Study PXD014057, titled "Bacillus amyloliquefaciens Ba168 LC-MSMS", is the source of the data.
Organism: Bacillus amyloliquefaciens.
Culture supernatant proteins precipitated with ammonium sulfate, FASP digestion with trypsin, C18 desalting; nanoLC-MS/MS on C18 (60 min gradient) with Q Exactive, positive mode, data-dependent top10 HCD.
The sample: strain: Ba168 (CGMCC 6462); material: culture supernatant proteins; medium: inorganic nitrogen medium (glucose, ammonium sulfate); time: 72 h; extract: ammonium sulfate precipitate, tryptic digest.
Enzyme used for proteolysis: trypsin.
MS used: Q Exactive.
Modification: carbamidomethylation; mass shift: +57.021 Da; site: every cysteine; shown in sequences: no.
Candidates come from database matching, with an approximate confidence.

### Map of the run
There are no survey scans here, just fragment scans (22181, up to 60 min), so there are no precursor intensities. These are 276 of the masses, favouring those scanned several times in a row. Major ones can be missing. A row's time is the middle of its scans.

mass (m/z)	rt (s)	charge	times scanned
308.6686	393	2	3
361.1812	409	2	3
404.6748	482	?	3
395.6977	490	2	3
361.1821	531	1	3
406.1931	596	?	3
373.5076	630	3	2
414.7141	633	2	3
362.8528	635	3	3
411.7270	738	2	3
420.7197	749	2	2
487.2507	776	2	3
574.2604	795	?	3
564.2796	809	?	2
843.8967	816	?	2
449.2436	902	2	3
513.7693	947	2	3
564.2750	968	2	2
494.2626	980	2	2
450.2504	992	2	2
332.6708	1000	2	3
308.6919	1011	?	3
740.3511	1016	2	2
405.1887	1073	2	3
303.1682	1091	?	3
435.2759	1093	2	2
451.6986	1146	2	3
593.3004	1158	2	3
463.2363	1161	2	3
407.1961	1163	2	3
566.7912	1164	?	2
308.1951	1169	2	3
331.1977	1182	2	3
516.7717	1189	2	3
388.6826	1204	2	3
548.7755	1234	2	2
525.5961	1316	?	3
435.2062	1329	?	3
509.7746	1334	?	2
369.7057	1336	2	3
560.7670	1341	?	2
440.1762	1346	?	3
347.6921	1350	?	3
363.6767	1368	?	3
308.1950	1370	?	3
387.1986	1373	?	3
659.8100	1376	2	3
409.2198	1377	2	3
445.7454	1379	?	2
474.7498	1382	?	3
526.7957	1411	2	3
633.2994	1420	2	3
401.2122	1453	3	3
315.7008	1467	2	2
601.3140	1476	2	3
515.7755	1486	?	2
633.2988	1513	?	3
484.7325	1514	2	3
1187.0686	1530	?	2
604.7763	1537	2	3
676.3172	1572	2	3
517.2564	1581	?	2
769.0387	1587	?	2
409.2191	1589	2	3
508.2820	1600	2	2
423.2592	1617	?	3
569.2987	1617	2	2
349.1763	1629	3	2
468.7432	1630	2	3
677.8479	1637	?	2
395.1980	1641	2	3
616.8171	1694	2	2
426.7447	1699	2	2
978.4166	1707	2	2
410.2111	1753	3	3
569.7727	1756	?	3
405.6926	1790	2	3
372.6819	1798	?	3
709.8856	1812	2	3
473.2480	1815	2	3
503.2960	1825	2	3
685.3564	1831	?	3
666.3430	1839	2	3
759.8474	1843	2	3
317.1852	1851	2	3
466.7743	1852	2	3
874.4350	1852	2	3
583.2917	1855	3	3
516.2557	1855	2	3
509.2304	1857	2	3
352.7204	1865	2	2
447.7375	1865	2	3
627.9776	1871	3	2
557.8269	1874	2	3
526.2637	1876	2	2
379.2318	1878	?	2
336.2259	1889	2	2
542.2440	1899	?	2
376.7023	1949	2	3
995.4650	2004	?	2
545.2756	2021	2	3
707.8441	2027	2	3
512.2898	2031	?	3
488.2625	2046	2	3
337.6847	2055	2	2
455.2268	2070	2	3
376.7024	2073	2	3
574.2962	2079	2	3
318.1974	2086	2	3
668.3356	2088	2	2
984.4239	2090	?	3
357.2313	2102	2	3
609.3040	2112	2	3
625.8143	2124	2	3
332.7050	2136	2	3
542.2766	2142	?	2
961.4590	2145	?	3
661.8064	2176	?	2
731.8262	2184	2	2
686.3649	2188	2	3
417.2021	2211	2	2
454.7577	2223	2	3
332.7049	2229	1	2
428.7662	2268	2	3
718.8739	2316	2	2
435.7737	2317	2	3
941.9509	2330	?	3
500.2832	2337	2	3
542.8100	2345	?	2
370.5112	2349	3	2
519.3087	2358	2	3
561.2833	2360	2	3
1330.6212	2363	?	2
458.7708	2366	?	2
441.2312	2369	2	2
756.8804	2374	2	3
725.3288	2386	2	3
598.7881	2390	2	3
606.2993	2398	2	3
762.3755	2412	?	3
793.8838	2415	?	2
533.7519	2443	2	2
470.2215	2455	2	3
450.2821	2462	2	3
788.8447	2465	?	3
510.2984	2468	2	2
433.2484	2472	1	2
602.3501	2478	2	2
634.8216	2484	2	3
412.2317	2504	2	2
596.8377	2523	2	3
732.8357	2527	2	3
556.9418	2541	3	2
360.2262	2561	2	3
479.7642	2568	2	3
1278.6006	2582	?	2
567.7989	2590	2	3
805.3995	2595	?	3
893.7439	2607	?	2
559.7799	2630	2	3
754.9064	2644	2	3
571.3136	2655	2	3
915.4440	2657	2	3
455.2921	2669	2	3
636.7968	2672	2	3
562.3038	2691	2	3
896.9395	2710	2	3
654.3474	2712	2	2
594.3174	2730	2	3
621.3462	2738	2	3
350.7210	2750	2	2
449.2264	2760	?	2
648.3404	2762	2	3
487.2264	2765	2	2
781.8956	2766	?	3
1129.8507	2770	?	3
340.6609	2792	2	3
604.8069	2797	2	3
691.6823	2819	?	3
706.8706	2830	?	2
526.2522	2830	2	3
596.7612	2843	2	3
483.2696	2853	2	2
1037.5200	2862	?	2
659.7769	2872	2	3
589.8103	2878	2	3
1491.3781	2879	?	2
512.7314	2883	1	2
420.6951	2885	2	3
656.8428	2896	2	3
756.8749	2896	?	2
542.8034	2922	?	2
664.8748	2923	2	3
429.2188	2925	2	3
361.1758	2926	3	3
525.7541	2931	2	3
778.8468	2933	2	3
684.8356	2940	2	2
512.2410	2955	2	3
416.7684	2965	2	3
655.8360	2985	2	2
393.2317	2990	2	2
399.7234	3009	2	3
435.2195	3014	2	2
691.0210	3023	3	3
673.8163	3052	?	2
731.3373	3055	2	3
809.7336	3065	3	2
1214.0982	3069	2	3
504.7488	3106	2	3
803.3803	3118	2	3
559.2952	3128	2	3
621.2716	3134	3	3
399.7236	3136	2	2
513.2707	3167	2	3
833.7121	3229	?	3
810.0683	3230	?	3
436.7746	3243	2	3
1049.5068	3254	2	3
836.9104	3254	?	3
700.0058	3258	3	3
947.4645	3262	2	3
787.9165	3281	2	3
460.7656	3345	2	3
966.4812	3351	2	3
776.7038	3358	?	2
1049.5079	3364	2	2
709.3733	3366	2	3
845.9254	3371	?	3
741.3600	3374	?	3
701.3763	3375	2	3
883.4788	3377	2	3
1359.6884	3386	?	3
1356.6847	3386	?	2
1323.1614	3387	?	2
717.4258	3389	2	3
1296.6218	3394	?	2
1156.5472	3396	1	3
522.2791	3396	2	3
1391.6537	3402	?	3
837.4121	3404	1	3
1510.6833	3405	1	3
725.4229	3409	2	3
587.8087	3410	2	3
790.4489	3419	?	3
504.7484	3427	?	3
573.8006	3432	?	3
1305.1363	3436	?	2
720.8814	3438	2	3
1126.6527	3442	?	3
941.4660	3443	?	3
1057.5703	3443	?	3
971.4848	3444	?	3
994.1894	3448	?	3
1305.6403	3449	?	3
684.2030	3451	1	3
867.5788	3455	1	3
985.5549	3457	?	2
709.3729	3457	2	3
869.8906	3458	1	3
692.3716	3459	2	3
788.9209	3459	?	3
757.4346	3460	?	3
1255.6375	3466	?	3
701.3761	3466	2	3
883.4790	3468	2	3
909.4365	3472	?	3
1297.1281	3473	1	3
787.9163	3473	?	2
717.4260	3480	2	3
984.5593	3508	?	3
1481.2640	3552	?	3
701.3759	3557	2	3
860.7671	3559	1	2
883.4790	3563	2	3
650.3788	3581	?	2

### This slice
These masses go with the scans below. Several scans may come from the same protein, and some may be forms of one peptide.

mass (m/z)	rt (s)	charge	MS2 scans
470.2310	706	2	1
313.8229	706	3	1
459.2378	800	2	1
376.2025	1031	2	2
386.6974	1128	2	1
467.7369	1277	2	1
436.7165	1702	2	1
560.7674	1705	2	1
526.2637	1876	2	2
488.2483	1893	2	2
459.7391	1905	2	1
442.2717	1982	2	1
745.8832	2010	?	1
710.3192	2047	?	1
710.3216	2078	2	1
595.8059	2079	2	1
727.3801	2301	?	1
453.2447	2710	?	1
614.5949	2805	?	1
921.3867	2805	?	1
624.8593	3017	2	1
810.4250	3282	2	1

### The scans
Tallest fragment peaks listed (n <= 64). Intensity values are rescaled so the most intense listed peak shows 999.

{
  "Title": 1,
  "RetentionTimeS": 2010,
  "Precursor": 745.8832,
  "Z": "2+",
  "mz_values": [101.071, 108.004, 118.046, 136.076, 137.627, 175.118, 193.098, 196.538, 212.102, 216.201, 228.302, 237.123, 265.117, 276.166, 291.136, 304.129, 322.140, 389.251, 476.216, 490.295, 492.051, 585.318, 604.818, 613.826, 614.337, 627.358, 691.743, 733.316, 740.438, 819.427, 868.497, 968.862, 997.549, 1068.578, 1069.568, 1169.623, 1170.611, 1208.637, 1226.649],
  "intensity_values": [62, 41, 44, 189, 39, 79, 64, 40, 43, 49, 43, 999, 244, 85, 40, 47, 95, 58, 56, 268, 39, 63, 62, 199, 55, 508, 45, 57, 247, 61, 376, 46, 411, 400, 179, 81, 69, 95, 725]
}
Proposed peptide: TYGTAEQIHTITR 99%
Source protein: Glycine betaine ABC transporter substrate-binding protein (PV946_16555, A0AAP3YHP6)
Marked peaks:
imm Q 101.071
imm Y 136.076
y1 175.118
a2 237.123
b2 265.117
y2 276.166
b3-H2O 304.129
b3 322.140
y3 389.251
b5-H2O 476.216
y4 490.295
y10++ 585.318
y11-H2O++ 604.818
y11++ 613.826
y5 627.358
b7-H2O 733.316
y6 740.438
y7 868.497
y8 997.549
y9 1068.578
y10 1169.623
y11-H2O 1208.637
y11 1226.649

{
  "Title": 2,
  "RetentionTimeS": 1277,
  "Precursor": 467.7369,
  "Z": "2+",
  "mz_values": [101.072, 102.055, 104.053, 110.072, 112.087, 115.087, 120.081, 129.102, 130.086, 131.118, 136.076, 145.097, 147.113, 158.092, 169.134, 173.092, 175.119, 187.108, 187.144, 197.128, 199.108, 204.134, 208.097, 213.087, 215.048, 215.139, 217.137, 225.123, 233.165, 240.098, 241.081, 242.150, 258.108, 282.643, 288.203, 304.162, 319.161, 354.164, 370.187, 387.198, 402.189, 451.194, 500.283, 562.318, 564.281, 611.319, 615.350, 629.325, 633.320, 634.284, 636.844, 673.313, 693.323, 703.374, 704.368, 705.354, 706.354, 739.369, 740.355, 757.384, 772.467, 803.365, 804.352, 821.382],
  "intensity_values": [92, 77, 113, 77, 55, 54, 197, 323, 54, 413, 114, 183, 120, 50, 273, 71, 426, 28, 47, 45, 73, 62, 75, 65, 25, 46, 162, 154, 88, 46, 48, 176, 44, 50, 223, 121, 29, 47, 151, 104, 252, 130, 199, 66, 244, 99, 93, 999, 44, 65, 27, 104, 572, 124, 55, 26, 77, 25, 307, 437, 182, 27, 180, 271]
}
Proposed peptide: IQELM[Oxidation]ER 99%
Source protein: succinate dehydrogenase (BKP66_11565, A0AAP7N570)
Marked peaks:
imm Q 101.072
imm E 102.055
imm M 104.053
imm R-NH3 112.087
y1-NH3 158.092
y1 175.119
b2-NH3 225.123
b2 242.150
y4++ 282.643
y2 304.162
b3-NH3 354.164
y3-CH4SO 387.198
y6-H2O++ 402.189
y3 451.194
y4-CH4SO 500.283
y4 564.281
y5-CH4SO 629.325
y5 693.323
y6-CH4SO 757.384
y6-H2O 803.365
y6-NH3 804.352
y6 821.382

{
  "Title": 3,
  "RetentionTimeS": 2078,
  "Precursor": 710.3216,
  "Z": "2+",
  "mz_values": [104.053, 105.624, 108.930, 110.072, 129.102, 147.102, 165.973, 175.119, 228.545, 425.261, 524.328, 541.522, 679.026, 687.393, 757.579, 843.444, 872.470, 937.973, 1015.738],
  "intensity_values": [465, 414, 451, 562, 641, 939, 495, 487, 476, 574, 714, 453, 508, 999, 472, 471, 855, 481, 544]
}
Proposed peptide: MDGDENAYVLHR 90%
Source protein: succinate dehydrogenase (BKP66_11565, A0AAP7N570)
Marked peaks:
imm M 104.053
imm H 110.072
y1 175.119
y3 425.261
y4 524.328
y5 687.393
y7 872.470

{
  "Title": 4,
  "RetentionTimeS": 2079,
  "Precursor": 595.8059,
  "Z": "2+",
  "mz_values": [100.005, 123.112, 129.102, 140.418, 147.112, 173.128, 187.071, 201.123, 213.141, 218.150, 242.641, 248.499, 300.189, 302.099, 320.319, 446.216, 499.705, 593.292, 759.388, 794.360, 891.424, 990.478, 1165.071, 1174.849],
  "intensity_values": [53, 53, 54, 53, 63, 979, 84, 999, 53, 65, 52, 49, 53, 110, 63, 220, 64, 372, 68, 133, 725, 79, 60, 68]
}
Proposed peptide: TVVPSNPYDAK 99%
Source protein: Acetoin:2,6-dichlorophenolindophenol oxidoreductase subunit beta (acoB, A0AAP3YIT8)
Marked peaks:
y1-H2O 129.102
y1 147.112
a2 173.128
int(DA) 187.071
b2 201.123
y2 218.150
b3 300.189
y8++ 446.216
y5 593.292
y7 794.360
y8 891.424
y9 990.478

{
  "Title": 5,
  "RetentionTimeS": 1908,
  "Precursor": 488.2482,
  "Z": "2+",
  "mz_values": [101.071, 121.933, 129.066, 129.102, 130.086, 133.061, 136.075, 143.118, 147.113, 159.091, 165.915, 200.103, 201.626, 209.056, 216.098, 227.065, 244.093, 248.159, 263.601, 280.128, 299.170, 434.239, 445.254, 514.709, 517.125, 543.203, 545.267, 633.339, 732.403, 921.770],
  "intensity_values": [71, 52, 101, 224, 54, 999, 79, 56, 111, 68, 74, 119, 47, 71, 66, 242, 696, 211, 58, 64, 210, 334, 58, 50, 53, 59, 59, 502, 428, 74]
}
Proposed peptide: DQVAQWTK 99%
Source protein: Glycine betaine ABC transporter substrate-binding protein (PV946_16555, A0AAP3YHP6)
Marked peaks:
imm Q 101.071
y1-H2O 129.102
y1-NH3 130.086
y1 147.113
imm W 159.091
int(AQ) 200.103
a2 216.098
b2-NH3 227.065
b2 244.093
y2 248.159
int(QVA) 299.170
y3 434.239
y4-NH3 545.267
y5 633.339
y6 732.403

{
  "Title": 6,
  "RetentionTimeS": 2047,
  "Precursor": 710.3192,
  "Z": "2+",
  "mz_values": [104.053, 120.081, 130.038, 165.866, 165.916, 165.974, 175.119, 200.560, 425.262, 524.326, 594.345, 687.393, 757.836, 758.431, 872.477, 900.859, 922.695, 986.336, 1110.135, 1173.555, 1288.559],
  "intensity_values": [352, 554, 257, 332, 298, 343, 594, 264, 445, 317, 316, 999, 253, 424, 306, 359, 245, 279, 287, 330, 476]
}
Same precursor as scan 3. Recurring here: scan 3's y1, y3, y4, y5 and y7.
Proposed peptide: MDGDENAYVLHR 99%
Source protein: succinate dehydrogenase (BKP66_11565, A0AAP7N570)
Marked peaks:
imm M 104.053
y1 175.119
y3 425.262
y4 524.326
y5 687.393
y6 758.431
y7 872.477
y10 1173.555

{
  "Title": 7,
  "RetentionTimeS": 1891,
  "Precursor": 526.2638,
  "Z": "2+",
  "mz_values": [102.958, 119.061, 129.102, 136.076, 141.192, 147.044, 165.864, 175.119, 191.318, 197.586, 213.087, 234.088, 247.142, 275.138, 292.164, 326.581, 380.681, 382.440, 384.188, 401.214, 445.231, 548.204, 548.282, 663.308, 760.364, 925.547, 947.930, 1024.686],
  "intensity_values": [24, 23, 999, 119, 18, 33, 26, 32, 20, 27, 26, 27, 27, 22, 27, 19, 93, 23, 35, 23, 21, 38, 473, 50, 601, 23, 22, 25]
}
Proposed peptide: YKPDFPER 99%
Source protein: succinate dehydrogenase (BKP66_11565, A0AAP7N570)
Marked peaks:
imm Y 136.076
y1 175.119
int(PD) 213.087
b2-NH3 275.138
b2 292.164
y6++ 380.681
y3-NH3 384.188
y3 401.214
y4 548.282
y5 663.308
y6 760.364

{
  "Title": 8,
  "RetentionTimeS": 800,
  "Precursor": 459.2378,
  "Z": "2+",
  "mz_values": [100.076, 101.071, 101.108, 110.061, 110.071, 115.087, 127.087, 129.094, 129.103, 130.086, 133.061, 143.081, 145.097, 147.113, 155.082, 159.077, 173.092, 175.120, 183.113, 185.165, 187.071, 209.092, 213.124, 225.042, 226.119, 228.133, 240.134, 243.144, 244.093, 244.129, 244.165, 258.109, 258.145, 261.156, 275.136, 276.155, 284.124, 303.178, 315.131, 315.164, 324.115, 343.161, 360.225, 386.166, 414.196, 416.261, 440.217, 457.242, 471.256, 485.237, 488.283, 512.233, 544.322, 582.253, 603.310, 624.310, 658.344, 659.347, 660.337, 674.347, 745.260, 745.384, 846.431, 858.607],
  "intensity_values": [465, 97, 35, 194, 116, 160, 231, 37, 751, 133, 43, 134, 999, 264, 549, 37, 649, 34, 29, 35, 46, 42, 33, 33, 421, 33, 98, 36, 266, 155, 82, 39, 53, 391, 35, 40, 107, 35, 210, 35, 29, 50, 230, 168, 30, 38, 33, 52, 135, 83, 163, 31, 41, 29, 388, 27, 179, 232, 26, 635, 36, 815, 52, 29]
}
Proposed peptide: ATAADQVNK 99%
Source protein: Glycine betaine ABC transporter substrate-binding protein (PV946_16555, A0AAP3YHP6)
Marked peaks:
imm Q 101.071
imm K 101.108
int(AA-CO) 115.087
y1-H2O 129.103
y1-NH3 130.086
int(AA) 143.081
a2 145.097
y1 147.113
b2-H2O 155.082
int(AD-CO) 159.077
b2 173.092
int(AD) 187.071
b3-H2O 226.119
int(QV) 228.133
y2-H2O 243.144
int(DQ) 244.093
b3 244.129
int(AAD) 258.109
y2 261.156
int(ADQ) 315.131
b4 315.164
int(DQV) 343.161
y3 360.225
int(AADQ) 386.166
int(ADQV) 414.196
y4-NH3 471.256
y4 488.283
y5 603.310
y6 674.347
y7 745.384
y8 846.431

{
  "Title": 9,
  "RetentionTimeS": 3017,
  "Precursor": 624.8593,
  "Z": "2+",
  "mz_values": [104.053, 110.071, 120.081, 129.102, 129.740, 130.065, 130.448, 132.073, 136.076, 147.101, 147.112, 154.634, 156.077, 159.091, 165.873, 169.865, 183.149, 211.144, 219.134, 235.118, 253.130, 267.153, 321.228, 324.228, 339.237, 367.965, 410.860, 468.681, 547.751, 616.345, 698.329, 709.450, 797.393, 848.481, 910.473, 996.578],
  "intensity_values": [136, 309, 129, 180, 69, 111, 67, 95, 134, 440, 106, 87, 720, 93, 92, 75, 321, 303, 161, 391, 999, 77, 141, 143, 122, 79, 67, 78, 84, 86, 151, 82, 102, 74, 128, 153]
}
Proposed peptide: KPIIVTGWTPH 99%
Source protein: Glycine betaine ABC transporter substrate-binding protein (PV946_16555, A0AAP3YHP6)
Marked peaks:
imm H 110.071
y1 156.077
imm W 159.091
int(PI-CO) 183.149
int(PI) 211.144
y2-H2O 235.118
y2 253.130
b3-H2O 321.228
int(PII) 324.228
b3 339.237
parent-NH3++ 616.345
y6 698.329
b7 709.450
y7 797.393
y8 910.473
b9 996.578

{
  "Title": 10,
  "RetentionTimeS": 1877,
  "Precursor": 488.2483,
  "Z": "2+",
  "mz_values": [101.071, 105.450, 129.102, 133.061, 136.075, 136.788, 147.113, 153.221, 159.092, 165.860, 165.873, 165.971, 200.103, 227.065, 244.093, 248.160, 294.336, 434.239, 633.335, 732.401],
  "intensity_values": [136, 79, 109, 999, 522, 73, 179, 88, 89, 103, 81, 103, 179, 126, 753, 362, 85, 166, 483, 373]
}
The same precursor as scan 5. The peaks in common include that scan's b2, y1, y2, y3, y5 and y6.
Proposed peptide: DQVAQWTK 99%
Source protein: Glycine betaine ABC transporter substrate-binding protein (PV946_16555, A0AAP3YHP6)
Marked peaks:
imm Q 101.071
y1-H2O 129.102
y1 147.113
imm W 159.092
int(AQ) 200.103
b2-NH3 227.065
b2 244.093
y2 248.160
y3 434.239
y5 633.335
y6 732.401

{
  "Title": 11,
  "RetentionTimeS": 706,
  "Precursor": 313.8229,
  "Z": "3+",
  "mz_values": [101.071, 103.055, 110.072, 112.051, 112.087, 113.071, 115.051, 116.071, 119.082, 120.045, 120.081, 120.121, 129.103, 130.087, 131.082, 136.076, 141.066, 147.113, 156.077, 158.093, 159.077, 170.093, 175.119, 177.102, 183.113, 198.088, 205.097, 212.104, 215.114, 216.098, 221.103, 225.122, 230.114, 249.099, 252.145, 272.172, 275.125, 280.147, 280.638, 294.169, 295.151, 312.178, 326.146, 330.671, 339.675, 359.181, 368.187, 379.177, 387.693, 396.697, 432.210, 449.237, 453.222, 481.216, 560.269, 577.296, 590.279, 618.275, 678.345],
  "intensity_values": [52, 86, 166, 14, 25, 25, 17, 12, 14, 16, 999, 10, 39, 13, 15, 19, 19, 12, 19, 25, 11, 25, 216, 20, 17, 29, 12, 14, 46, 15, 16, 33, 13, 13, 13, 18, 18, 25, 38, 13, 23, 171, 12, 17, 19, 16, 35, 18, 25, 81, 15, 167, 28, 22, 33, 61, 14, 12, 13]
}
Proposed peptide: FGGTQHHR 99%
Source protein: succinate dehydrogenase (BKP66_11565, A0AAP7N570)
Marked peaks:
imm Q 101.071
imm H 110.072
imm R-NH3 112.087
int(GG) 115.051
imm F 120.081
int(GT-CO) 131.082
int(GT-H2O) 141.066
y1-NH3 158.093
int(GT) 159.077
y1 175.119
a2 177.102
int(GGT-H2O) 198.088
b2 205.097
int(TQ-H2O) 212.104
int(GGT) 216.098
y3++ 225.122
int(TQ) 230.114
int(HH) 275.125
y4-NH3++ 280.638
y2-H2O 294.169
y2-NH3 295.151
y2 312.178
y5-H2O++ 330.671
y5++ 339.675
y6-H2O++ 359.181
y6++ 368.187
y7-H2O++ 387.693
y7++ 396.697
y3-NH3 432.210
y3 449.237
y4-NH3 560.269
y4 577.296
y5 678.345

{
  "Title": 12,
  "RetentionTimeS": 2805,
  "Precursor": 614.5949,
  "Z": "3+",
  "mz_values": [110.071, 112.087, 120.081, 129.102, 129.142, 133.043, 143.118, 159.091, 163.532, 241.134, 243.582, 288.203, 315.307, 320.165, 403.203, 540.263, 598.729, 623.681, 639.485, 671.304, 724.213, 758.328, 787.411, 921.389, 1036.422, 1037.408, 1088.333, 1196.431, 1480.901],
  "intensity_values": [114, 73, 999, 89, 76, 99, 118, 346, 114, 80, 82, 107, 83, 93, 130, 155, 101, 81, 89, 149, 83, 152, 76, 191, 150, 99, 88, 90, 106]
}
Proposed peptide: GLFAAGECDYSMHGGNR 90%
Source protein: succinate dehydrogenase (BKP66_11565, A0AAP7N570)
Marked peaks:
imm H 110.071
imm R-NH3 112.087
imm F 120.081
imm C(cam) 133.043
a2 143.118
y4 403.203
y5 540.263
y10++ 598.729
y6 671.304
y7 758.328
b9 921.389
y9 1036.422

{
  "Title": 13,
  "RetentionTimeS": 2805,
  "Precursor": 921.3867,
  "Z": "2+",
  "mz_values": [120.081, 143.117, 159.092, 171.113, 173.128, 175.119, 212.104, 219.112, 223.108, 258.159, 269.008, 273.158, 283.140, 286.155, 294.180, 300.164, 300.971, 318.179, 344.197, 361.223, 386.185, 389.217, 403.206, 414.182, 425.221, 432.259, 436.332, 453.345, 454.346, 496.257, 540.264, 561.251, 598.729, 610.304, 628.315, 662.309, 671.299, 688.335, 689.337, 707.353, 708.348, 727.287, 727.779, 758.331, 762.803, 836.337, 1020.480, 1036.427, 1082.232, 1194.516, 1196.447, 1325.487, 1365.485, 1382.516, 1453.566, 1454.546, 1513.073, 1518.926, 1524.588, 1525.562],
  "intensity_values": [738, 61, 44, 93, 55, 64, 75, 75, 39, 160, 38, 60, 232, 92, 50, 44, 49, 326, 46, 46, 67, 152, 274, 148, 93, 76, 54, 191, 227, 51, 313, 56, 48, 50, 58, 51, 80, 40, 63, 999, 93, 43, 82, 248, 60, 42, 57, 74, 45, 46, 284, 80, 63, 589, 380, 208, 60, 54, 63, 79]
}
The same neutral mass as scan 12, at another charge and at about the same time. Recurring here: that scan's y4, y5, y6, y7, y9 and y10++.
Proposed peptide: GLFAAGECDYSMHGGNR 99%
Source protein: succinate dehydrogenase (BKP66_11565, A0AAP7N570)
Marked peaks:
imm F 120.081
a2 143.117
b2 171.113
y1 175.119
int(FA) 219.112
b3 318.179
a4 361.223
y4-NH3 386.185
b4 389.217
y4 403.206
y5 540.264
y10++ 598.729
b7-H2O 628.315
y6 671.299
y13++ 727.287
y7 758.331
y14++ 762.803
y15++ 836.337
y9 1036.427
y10 1196.447
y11 1325.487
y12-NH3 1365.485
y12 1382.516
y13 1453.566
y14 1524.588

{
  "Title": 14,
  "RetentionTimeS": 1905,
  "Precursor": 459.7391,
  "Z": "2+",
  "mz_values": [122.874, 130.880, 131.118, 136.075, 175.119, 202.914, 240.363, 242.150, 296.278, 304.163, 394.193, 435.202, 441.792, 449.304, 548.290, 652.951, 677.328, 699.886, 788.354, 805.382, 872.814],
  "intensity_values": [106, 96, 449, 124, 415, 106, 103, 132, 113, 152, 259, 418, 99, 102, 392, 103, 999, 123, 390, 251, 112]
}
Against scan 2, this peptide measures about 16.00 Da lighter. The peaks in common include scan 2's b2, y1 and y2. Moved by the same mass: scan 2's y3 to 435.202, y4 to 548.290, y5 to 677.328, y6 to 805.382.
Proposed peptide: IQELMER 99%
Source protein: succinate dehydrogenase (BKP66_11565, A0AAP7N570)
Marked peaks:
y1 175.119
b2 242.150
y2 304.163
y6-H2O++ 394.193
y3 435.202
y4 548.290
y5 677.328
y6-NH3 788.354
y6 805.382

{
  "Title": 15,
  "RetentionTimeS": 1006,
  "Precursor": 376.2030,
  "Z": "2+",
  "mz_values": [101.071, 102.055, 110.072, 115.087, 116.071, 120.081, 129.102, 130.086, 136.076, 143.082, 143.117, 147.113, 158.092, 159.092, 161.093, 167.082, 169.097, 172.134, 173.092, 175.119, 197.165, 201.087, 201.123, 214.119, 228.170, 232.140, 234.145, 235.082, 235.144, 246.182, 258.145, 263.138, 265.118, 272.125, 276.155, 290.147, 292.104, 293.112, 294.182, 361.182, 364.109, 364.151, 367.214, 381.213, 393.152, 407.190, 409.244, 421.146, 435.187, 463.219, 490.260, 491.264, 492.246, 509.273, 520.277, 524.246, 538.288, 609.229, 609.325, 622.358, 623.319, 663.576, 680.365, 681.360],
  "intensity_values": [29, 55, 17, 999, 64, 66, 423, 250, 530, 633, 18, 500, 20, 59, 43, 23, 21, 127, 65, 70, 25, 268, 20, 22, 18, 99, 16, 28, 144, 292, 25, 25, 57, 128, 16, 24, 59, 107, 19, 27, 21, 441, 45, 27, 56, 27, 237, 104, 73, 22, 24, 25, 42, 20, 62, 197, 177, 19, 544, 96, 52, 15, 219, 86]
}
Proposed peptide: AAAEYVK 99%
Source protein: Glycine betaine ABC transporter substrate-binding protein (PV946_16555, A0AAP3YHP6)
Marked peaks:
imm E 102.055
a2 115.087
y1-H2O 129.102
y1-NH3 130.086
imm Y 136.076
b2 143.082
y1 147.113
int(AE-CO) 173.092
int(AE) 201.087
b3 214.119
y2-H2O 228.170
int(YV-CO) 235.144
y2 246.182
int(YV) 263.138
int(EY-CO) 265.118
int(AAE) 272.125
int(EY) 293.112
int(AEY) 364.151
y3 409.244
int(AAEY) 435.187
int(AEYV) 463.219
y4-H2O 520.277
y4 538.288
y5 609.325
y6 680.365

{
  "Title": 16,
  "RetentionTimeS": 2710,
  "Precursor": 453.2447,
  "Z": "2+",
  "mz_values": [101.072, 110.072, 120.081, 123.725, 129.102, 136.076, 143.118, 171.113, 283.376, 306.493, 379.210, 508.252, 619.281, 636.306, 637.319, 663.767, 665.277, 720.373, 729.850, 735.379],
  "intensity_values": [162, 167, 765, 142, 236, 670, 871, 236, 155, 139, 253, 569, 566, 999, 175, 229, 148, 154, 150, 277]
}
Proposed peptide: GLVQEFGR 99%
Source protein: Acetoin:2,6-dichlorophenolindophenol oxidoreductase subunit beta (acoB, A0AAP3YIT8)
Marked peaks:
imm Q 101.072
imm F 120.081
a2 143.118
b2 171.113
y3 379.210
y4 508.252
y5-NH3 619.281
y5 636.306
y6 735.379

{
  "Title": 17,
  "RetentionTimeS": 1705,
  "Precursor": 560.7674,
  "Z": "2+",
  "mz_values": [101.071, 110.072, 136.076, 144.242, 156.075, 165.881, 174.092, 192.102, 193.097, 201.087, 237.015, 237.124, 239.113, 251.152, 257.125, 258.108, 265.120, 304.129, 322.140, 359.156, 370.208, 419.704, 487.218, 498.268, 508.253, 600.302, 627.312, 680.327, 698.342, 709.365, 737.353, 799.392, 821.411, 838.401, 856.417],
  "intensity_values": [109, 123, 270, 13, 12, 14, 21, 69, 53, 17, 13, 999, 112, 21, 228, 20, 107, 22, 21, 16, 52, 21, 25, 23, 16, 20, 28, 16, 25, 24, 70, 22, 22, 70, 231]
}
Against scan 1, this peptide measures about 370.23 Da lighter. Recurring here: scan 1's b2 and b3. Moved by the same mass: that scan's y5 to 257.125 (y2 here), y6 to 370.208 (y3 here), y7 to 498.268 (y4 here), y8 to 627.312 (y5 here), y9 to 698.342 (y6 here).
Proposed peptide: TYGTAEQIHT 99%
Source protein: Glycine betaine ABC transporter substrate-binding protein (PV946_16555, A0AAP3YHP6)
Marked peaks:
imm Q 101.071
imm H 110.072
imm Y 136.076
int(AE) 201.087
a2 237.124
y2-H2O 239.113
int(IH) 251.152
y2 257.125
int(EQ) 258.108
b2 265.120
b3-H2O 304.129
b3 322.140
int(GTAE) 359.156
y3 370.208
y8-H2O++ 419.704
y4 498.268
int(EQIH) 508.253
y5 627.312
y6-H2O 680.327
y6 698.342
y7 799.392
y8-H2O 838.401
y8 856.417

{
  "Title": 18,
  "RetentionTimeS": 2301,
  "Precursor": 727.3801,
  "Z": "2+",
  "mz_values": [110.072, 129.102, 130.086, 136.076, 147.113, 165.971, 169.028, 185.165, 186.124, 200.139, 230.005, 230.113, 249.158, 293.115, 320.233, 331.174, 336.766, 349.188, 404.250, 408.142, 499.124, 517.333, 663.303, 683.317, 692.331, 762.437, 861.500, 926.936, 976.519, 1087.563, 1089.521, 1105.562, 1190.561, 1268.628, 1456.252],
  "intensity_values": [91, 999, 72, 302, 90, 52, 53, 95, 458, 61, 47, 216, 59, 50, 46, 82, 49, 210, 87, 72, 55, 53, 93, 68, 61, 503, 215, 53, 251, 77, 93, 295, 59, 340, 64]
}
Proposed peptide: GKYEDVGTSLTGVK 99%
Source protein: Glycine betaine ABC transporter substrate-binding protein (PV946_16555, A0AAP3YHP6)
Marked peaks:
y1-H2O 129.102
y1-NH3 130.086
imm Y 136.076
y1 147.113
b2 186.124
int(YE) 293.115
b3-H2O 331.174
b3 349.188
y4 404.250
int(YED) 408.142
y5 517.333
b6 692.331
y8 762.437
y9 861.500
y10 976.519
y11-H2O 1087.563
y11 1105.562
b12-H2O 1190.561
y12 1268.628

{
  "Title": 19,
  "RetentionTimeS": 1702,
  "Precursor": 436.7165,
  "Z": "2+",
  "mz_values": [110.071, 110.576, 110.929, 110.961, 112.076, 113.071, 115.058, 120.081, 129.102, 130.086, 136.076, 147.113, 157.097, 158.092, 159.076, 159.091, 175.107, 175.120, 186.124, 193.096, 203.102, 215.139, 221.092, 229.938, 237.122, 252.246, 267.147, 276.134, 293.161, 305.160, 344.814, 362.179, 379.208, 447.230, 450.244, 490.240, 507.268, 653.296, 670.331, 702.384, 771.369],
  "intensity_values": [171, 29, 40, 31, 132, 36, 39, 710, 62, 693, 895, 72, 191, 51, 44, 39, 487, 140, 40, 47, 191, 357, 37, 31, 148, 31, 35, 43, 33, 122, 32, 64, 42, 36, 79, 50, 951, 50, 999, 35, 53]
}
Proposed peptide: TTYGAGFR 99%
Source protein: Acetoin:2,6-dichlorophenolindophenol oxidoreductase subunit beta (acoB, A0AAP3YIT8)
Marked peaks:
imm F 120.081
imm Y 136.076
y1-NH3 158.092
a2 175.107
y1 175.120
int(YG-CO) 193.096
b2 203.102
int(YG) 221.092
int(AGF) 276.134
y2-NH3 305.160
y3-NH3 362.179
y3 379.208
y4 450.244
y5-NH3 490.240
y5 507.268
y6-NH3 653.296
y6 670.331
y7 771.369

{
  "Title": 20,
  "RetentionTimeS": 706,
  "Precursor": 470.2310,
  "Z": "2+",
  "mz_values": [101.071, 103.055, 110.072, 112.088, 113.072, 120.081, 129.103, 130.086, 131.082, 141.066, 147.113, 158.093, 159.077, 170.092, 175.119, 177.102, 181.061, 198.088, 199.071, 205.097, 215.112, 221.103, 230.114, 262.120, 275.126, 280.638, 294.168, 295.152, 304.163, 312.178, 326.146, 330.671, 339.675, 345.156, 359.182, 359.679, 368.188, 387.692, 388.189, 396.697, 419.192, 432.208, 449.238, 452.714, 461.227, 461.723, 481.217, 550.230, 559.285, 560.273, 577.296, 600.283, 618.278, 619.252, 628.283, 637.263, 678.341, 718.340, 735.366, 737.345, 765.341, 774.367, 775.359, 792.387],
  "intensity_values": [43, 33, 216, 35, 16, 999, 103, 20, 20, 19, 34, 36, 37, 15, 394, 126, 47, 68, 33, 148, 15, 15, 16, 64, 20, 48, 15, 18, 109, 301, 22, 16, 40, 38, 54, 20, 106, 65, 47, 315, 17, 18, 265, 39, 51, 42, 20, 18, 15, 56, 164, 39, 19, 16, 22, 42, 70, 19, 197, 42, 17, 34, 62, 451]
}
Same neutral mass as scan 11, in a different charge state and at about the same time. Shared peaks include that scan's y1, y2, y3, y4, y5, y5++, y6++ and y7++.
Proposed peptide: FGGTQHHR 99%
Source protein: succinate dehydrogenase (BKP66_11565, A0AAP7N570)
Marked peaks:
imm Q 101.071
imm H 110.072
imm R-NH3 112.088
imm F 120.081
int(GT-CO) 131.082
int(GT-H2O) 141.066
y1-NH3 158.093
int(GT) 159.077
y1 175.119
a2 177.102
b2 205.097
int(TQ) 230.114
b3 262.120
int(HH) 275.126
y4-NH3++ 280.638
y2-H2O 294.168
y2-NH3 295.152
y2 312.178
y5-H2O++ 330.671
y5++ 339.675
b4-H2O 345.156
y6-H2O++ 359.182
y6++ 368.188
y7-H2O++ 387.692
y7++ 396.697
y3-NH3 432.208
y3 449.238
parent-H2O++ 461.227
parent-NH3++ 461.723
y4-H2O 559.285
y4-NH3 560.273
y4 577.296
b6 628.283
y5 678.341
y6-NH3 718.340
y6 735.366
a7 737.345
b7 765.341
y7-NH3 775.359
y7 792.387

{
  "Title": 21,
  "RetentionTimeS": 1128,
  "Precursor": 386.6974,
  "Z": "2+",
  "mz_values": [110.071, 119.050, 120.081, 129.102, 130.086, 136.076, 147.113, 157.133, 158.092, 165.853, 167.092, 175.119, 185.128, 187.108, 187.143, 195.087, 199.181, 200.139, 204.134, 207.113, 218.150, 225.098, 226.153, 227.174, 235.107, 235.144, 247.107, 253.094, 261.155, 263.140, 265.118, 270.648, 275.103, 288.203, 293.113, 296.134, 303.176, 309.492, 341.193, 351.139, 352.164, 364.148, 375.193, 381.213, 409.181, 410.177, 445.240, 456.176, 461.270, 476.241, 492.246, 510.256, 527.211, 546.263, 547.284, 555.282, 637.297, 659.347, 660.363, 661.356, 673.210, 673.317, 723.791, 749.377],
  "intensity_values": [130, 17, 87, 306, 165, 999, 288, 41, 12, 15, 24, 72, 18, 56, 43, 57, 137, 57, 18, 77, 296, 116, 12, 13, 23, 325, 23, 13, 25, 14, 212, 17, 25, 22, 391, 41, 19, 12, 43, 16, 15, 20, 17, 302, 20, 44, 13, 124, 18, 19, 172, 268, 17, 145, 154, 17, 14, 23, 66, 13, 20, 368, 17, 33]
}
Proposed peptide: not identified

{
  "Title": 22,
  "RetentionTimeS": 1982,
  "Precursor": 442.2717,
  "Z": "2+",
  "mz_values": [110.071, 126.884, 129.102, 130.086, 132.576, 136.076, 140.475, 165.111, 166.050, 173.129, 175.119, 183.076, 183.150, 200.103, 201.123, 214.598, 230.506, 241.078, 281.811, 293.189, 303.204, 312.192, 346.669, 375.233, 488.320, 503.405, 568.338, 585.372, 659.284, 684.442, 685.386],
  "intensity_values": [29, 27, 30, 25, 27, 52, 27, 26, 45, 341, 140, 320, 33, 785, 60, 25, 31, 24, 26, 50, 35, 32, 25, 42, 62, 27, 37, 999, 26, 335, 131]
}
Proposed peptide: AQVPITVR 99%
Source protein: Acetoin:2,6-dichlorophenolindophenol oxidoreductase subunit beta (acoB, A0AAP3YIT8)
Marked peaks:
int(TV-CO) 173.129
y1 175.119
b2-NH3 183.076
b2 200.103
int(TV) 201.123
y5++ 293.189
int(PIT) 312.192
y3 375.233
y4 488.320
y5 585.372
y6 684.442

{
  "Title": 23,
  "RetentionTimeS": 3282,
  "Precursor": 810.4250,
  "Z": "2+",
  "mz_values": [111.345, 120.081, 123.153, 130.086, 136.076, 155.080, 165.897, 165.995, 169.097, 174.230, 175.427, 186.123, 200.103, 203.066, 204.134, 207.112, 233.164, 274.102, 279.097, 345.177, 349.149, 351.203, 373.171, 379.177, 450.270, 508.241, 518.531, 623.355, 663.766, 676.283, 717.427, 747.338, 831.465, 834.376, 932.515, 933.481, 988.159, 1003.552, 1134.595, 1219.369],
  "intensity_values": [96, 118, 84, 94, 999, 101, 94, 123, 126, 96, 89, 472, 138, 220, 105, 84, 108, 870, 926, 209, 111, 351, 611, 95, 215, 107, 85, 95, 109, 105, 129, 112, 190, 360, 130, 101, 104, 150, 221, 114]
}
Proposed peptide: SDAVIMATGGPGIVFGK 99%
Source protein: succinate dehydrogenase (BKP66_11565, A0AAP7N570)
Marked peaks:
imm F 120.081
y1-NH3 130.086
y2-H2O 186.123
b2 203.066
y2 204.134
b3 274.102
a4 345.177
y3 351.203
b4 373.171
y4 450.270
y7 717.427
y9 831.465
y10 932.515
y11 1003.552
y12 1134.595

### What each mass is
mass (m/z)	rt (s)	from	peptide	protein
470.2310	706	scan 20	FGGTQHHR	succinate dehydrogenase (A0AAP7N570)
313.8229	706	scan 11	FGGTQHHR	succinate dehydrogenase (A0AAP7N570)
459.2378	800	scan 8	ATAADQVNK	Glycine betaine ABC transporter substrate-binding protein (A0AAP3YHP6)
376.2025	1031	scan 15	AAAEYVK	Glycine betaine ABC transporter substrate-binding protein (A0AAP3YHP6)
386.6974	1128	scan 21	unlabelled	-
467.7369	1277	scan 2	IQELM[Oxidation]ER	succinate dehydrogenase (A0AAP7N570)
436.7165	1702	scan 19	TTYGAGFR	acoB
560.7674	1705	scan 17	TYGTAEQIHT	Glycine betaine ABC transporter substrate-binding protein (A0AAP3YHP6)
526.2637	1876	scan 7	YKPDFPER	succinate dehydrogenase (A0AAP7N570)
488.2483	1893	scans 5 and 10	DQVAQWTK	Glycine betaine ABC transporter substrate-binding protein (A0AAP3YHP6)
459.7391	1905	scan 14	IQELMER	succinate dehydrogenase (A0AAP7N570)
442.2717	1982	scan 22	AQVPITVR	acoB
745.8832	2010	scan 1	TYGTAEQIHTITR	Glycine betaine ABC transporter substrate-binding protein (A0AAP3YHP6)
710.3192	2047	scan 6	MDGDENAYVLHR	succinate dehydrogenase (A0AAP7N570)
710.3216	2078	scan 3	MDGDENAYVLHR	succinate dehydrogenase (A0AAP7N570)
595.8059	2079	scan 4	TVVPSNPYDAK	acoB
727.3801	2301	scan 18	GKYEDVGTSLTGVK	Glycine betaine ABC transporter substrate-binding protein (A0AAP3YHP6)
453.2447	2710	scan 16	GLVQEFGR	acoB
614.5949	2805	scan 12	GLFAAGECDYSMHGGNR	succinate dehydrogenase (A0AAP7N570)
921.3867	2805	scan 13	GLFAAGECDYSMHGGNR	succinate dehydrogenase (A0AAP7N570)
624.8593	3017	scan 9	KPIIVTGWTPH	Glycine betaine ABC transporter substrate-binding protein (A0AAP3YHP6)
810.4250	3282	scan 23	SDAVIMATGGPGIVFGK	succinate dehydrogenase (A0AAP7N570)

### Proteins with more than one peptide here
- Scans 1, 5, 8, 9, 10, 15, 17 and 18: 7 peptides of Glycine betaine ABC transporter substrate-binding protein (PV946_16555, A0AAP3YHP6). These scans cover residues 29-37, 86-96, 113-125, 165-171, 175-182 and 260-273 of its 293 residues.
- Scans 2, 3, 6, 7, 11, 12, 13, 14, 20 and 23: 6 peptides of succinate dehydrogenase (BKP66_11565, A0AAP7N570). These scans cover residues 116-123, 189-205, 370-386, 442-453, 479-485 and 533-540 of its 586 residues.
- Scans 4, 16, 19 and 22: 4 peptides of Acetoin:2,6-dichlorophenolindophenol oxidoreductase subunit beta (acoB, A0AAP3YIT8). These scans cover residues 56-63, 122-137 and 158-168 of its 342 residues.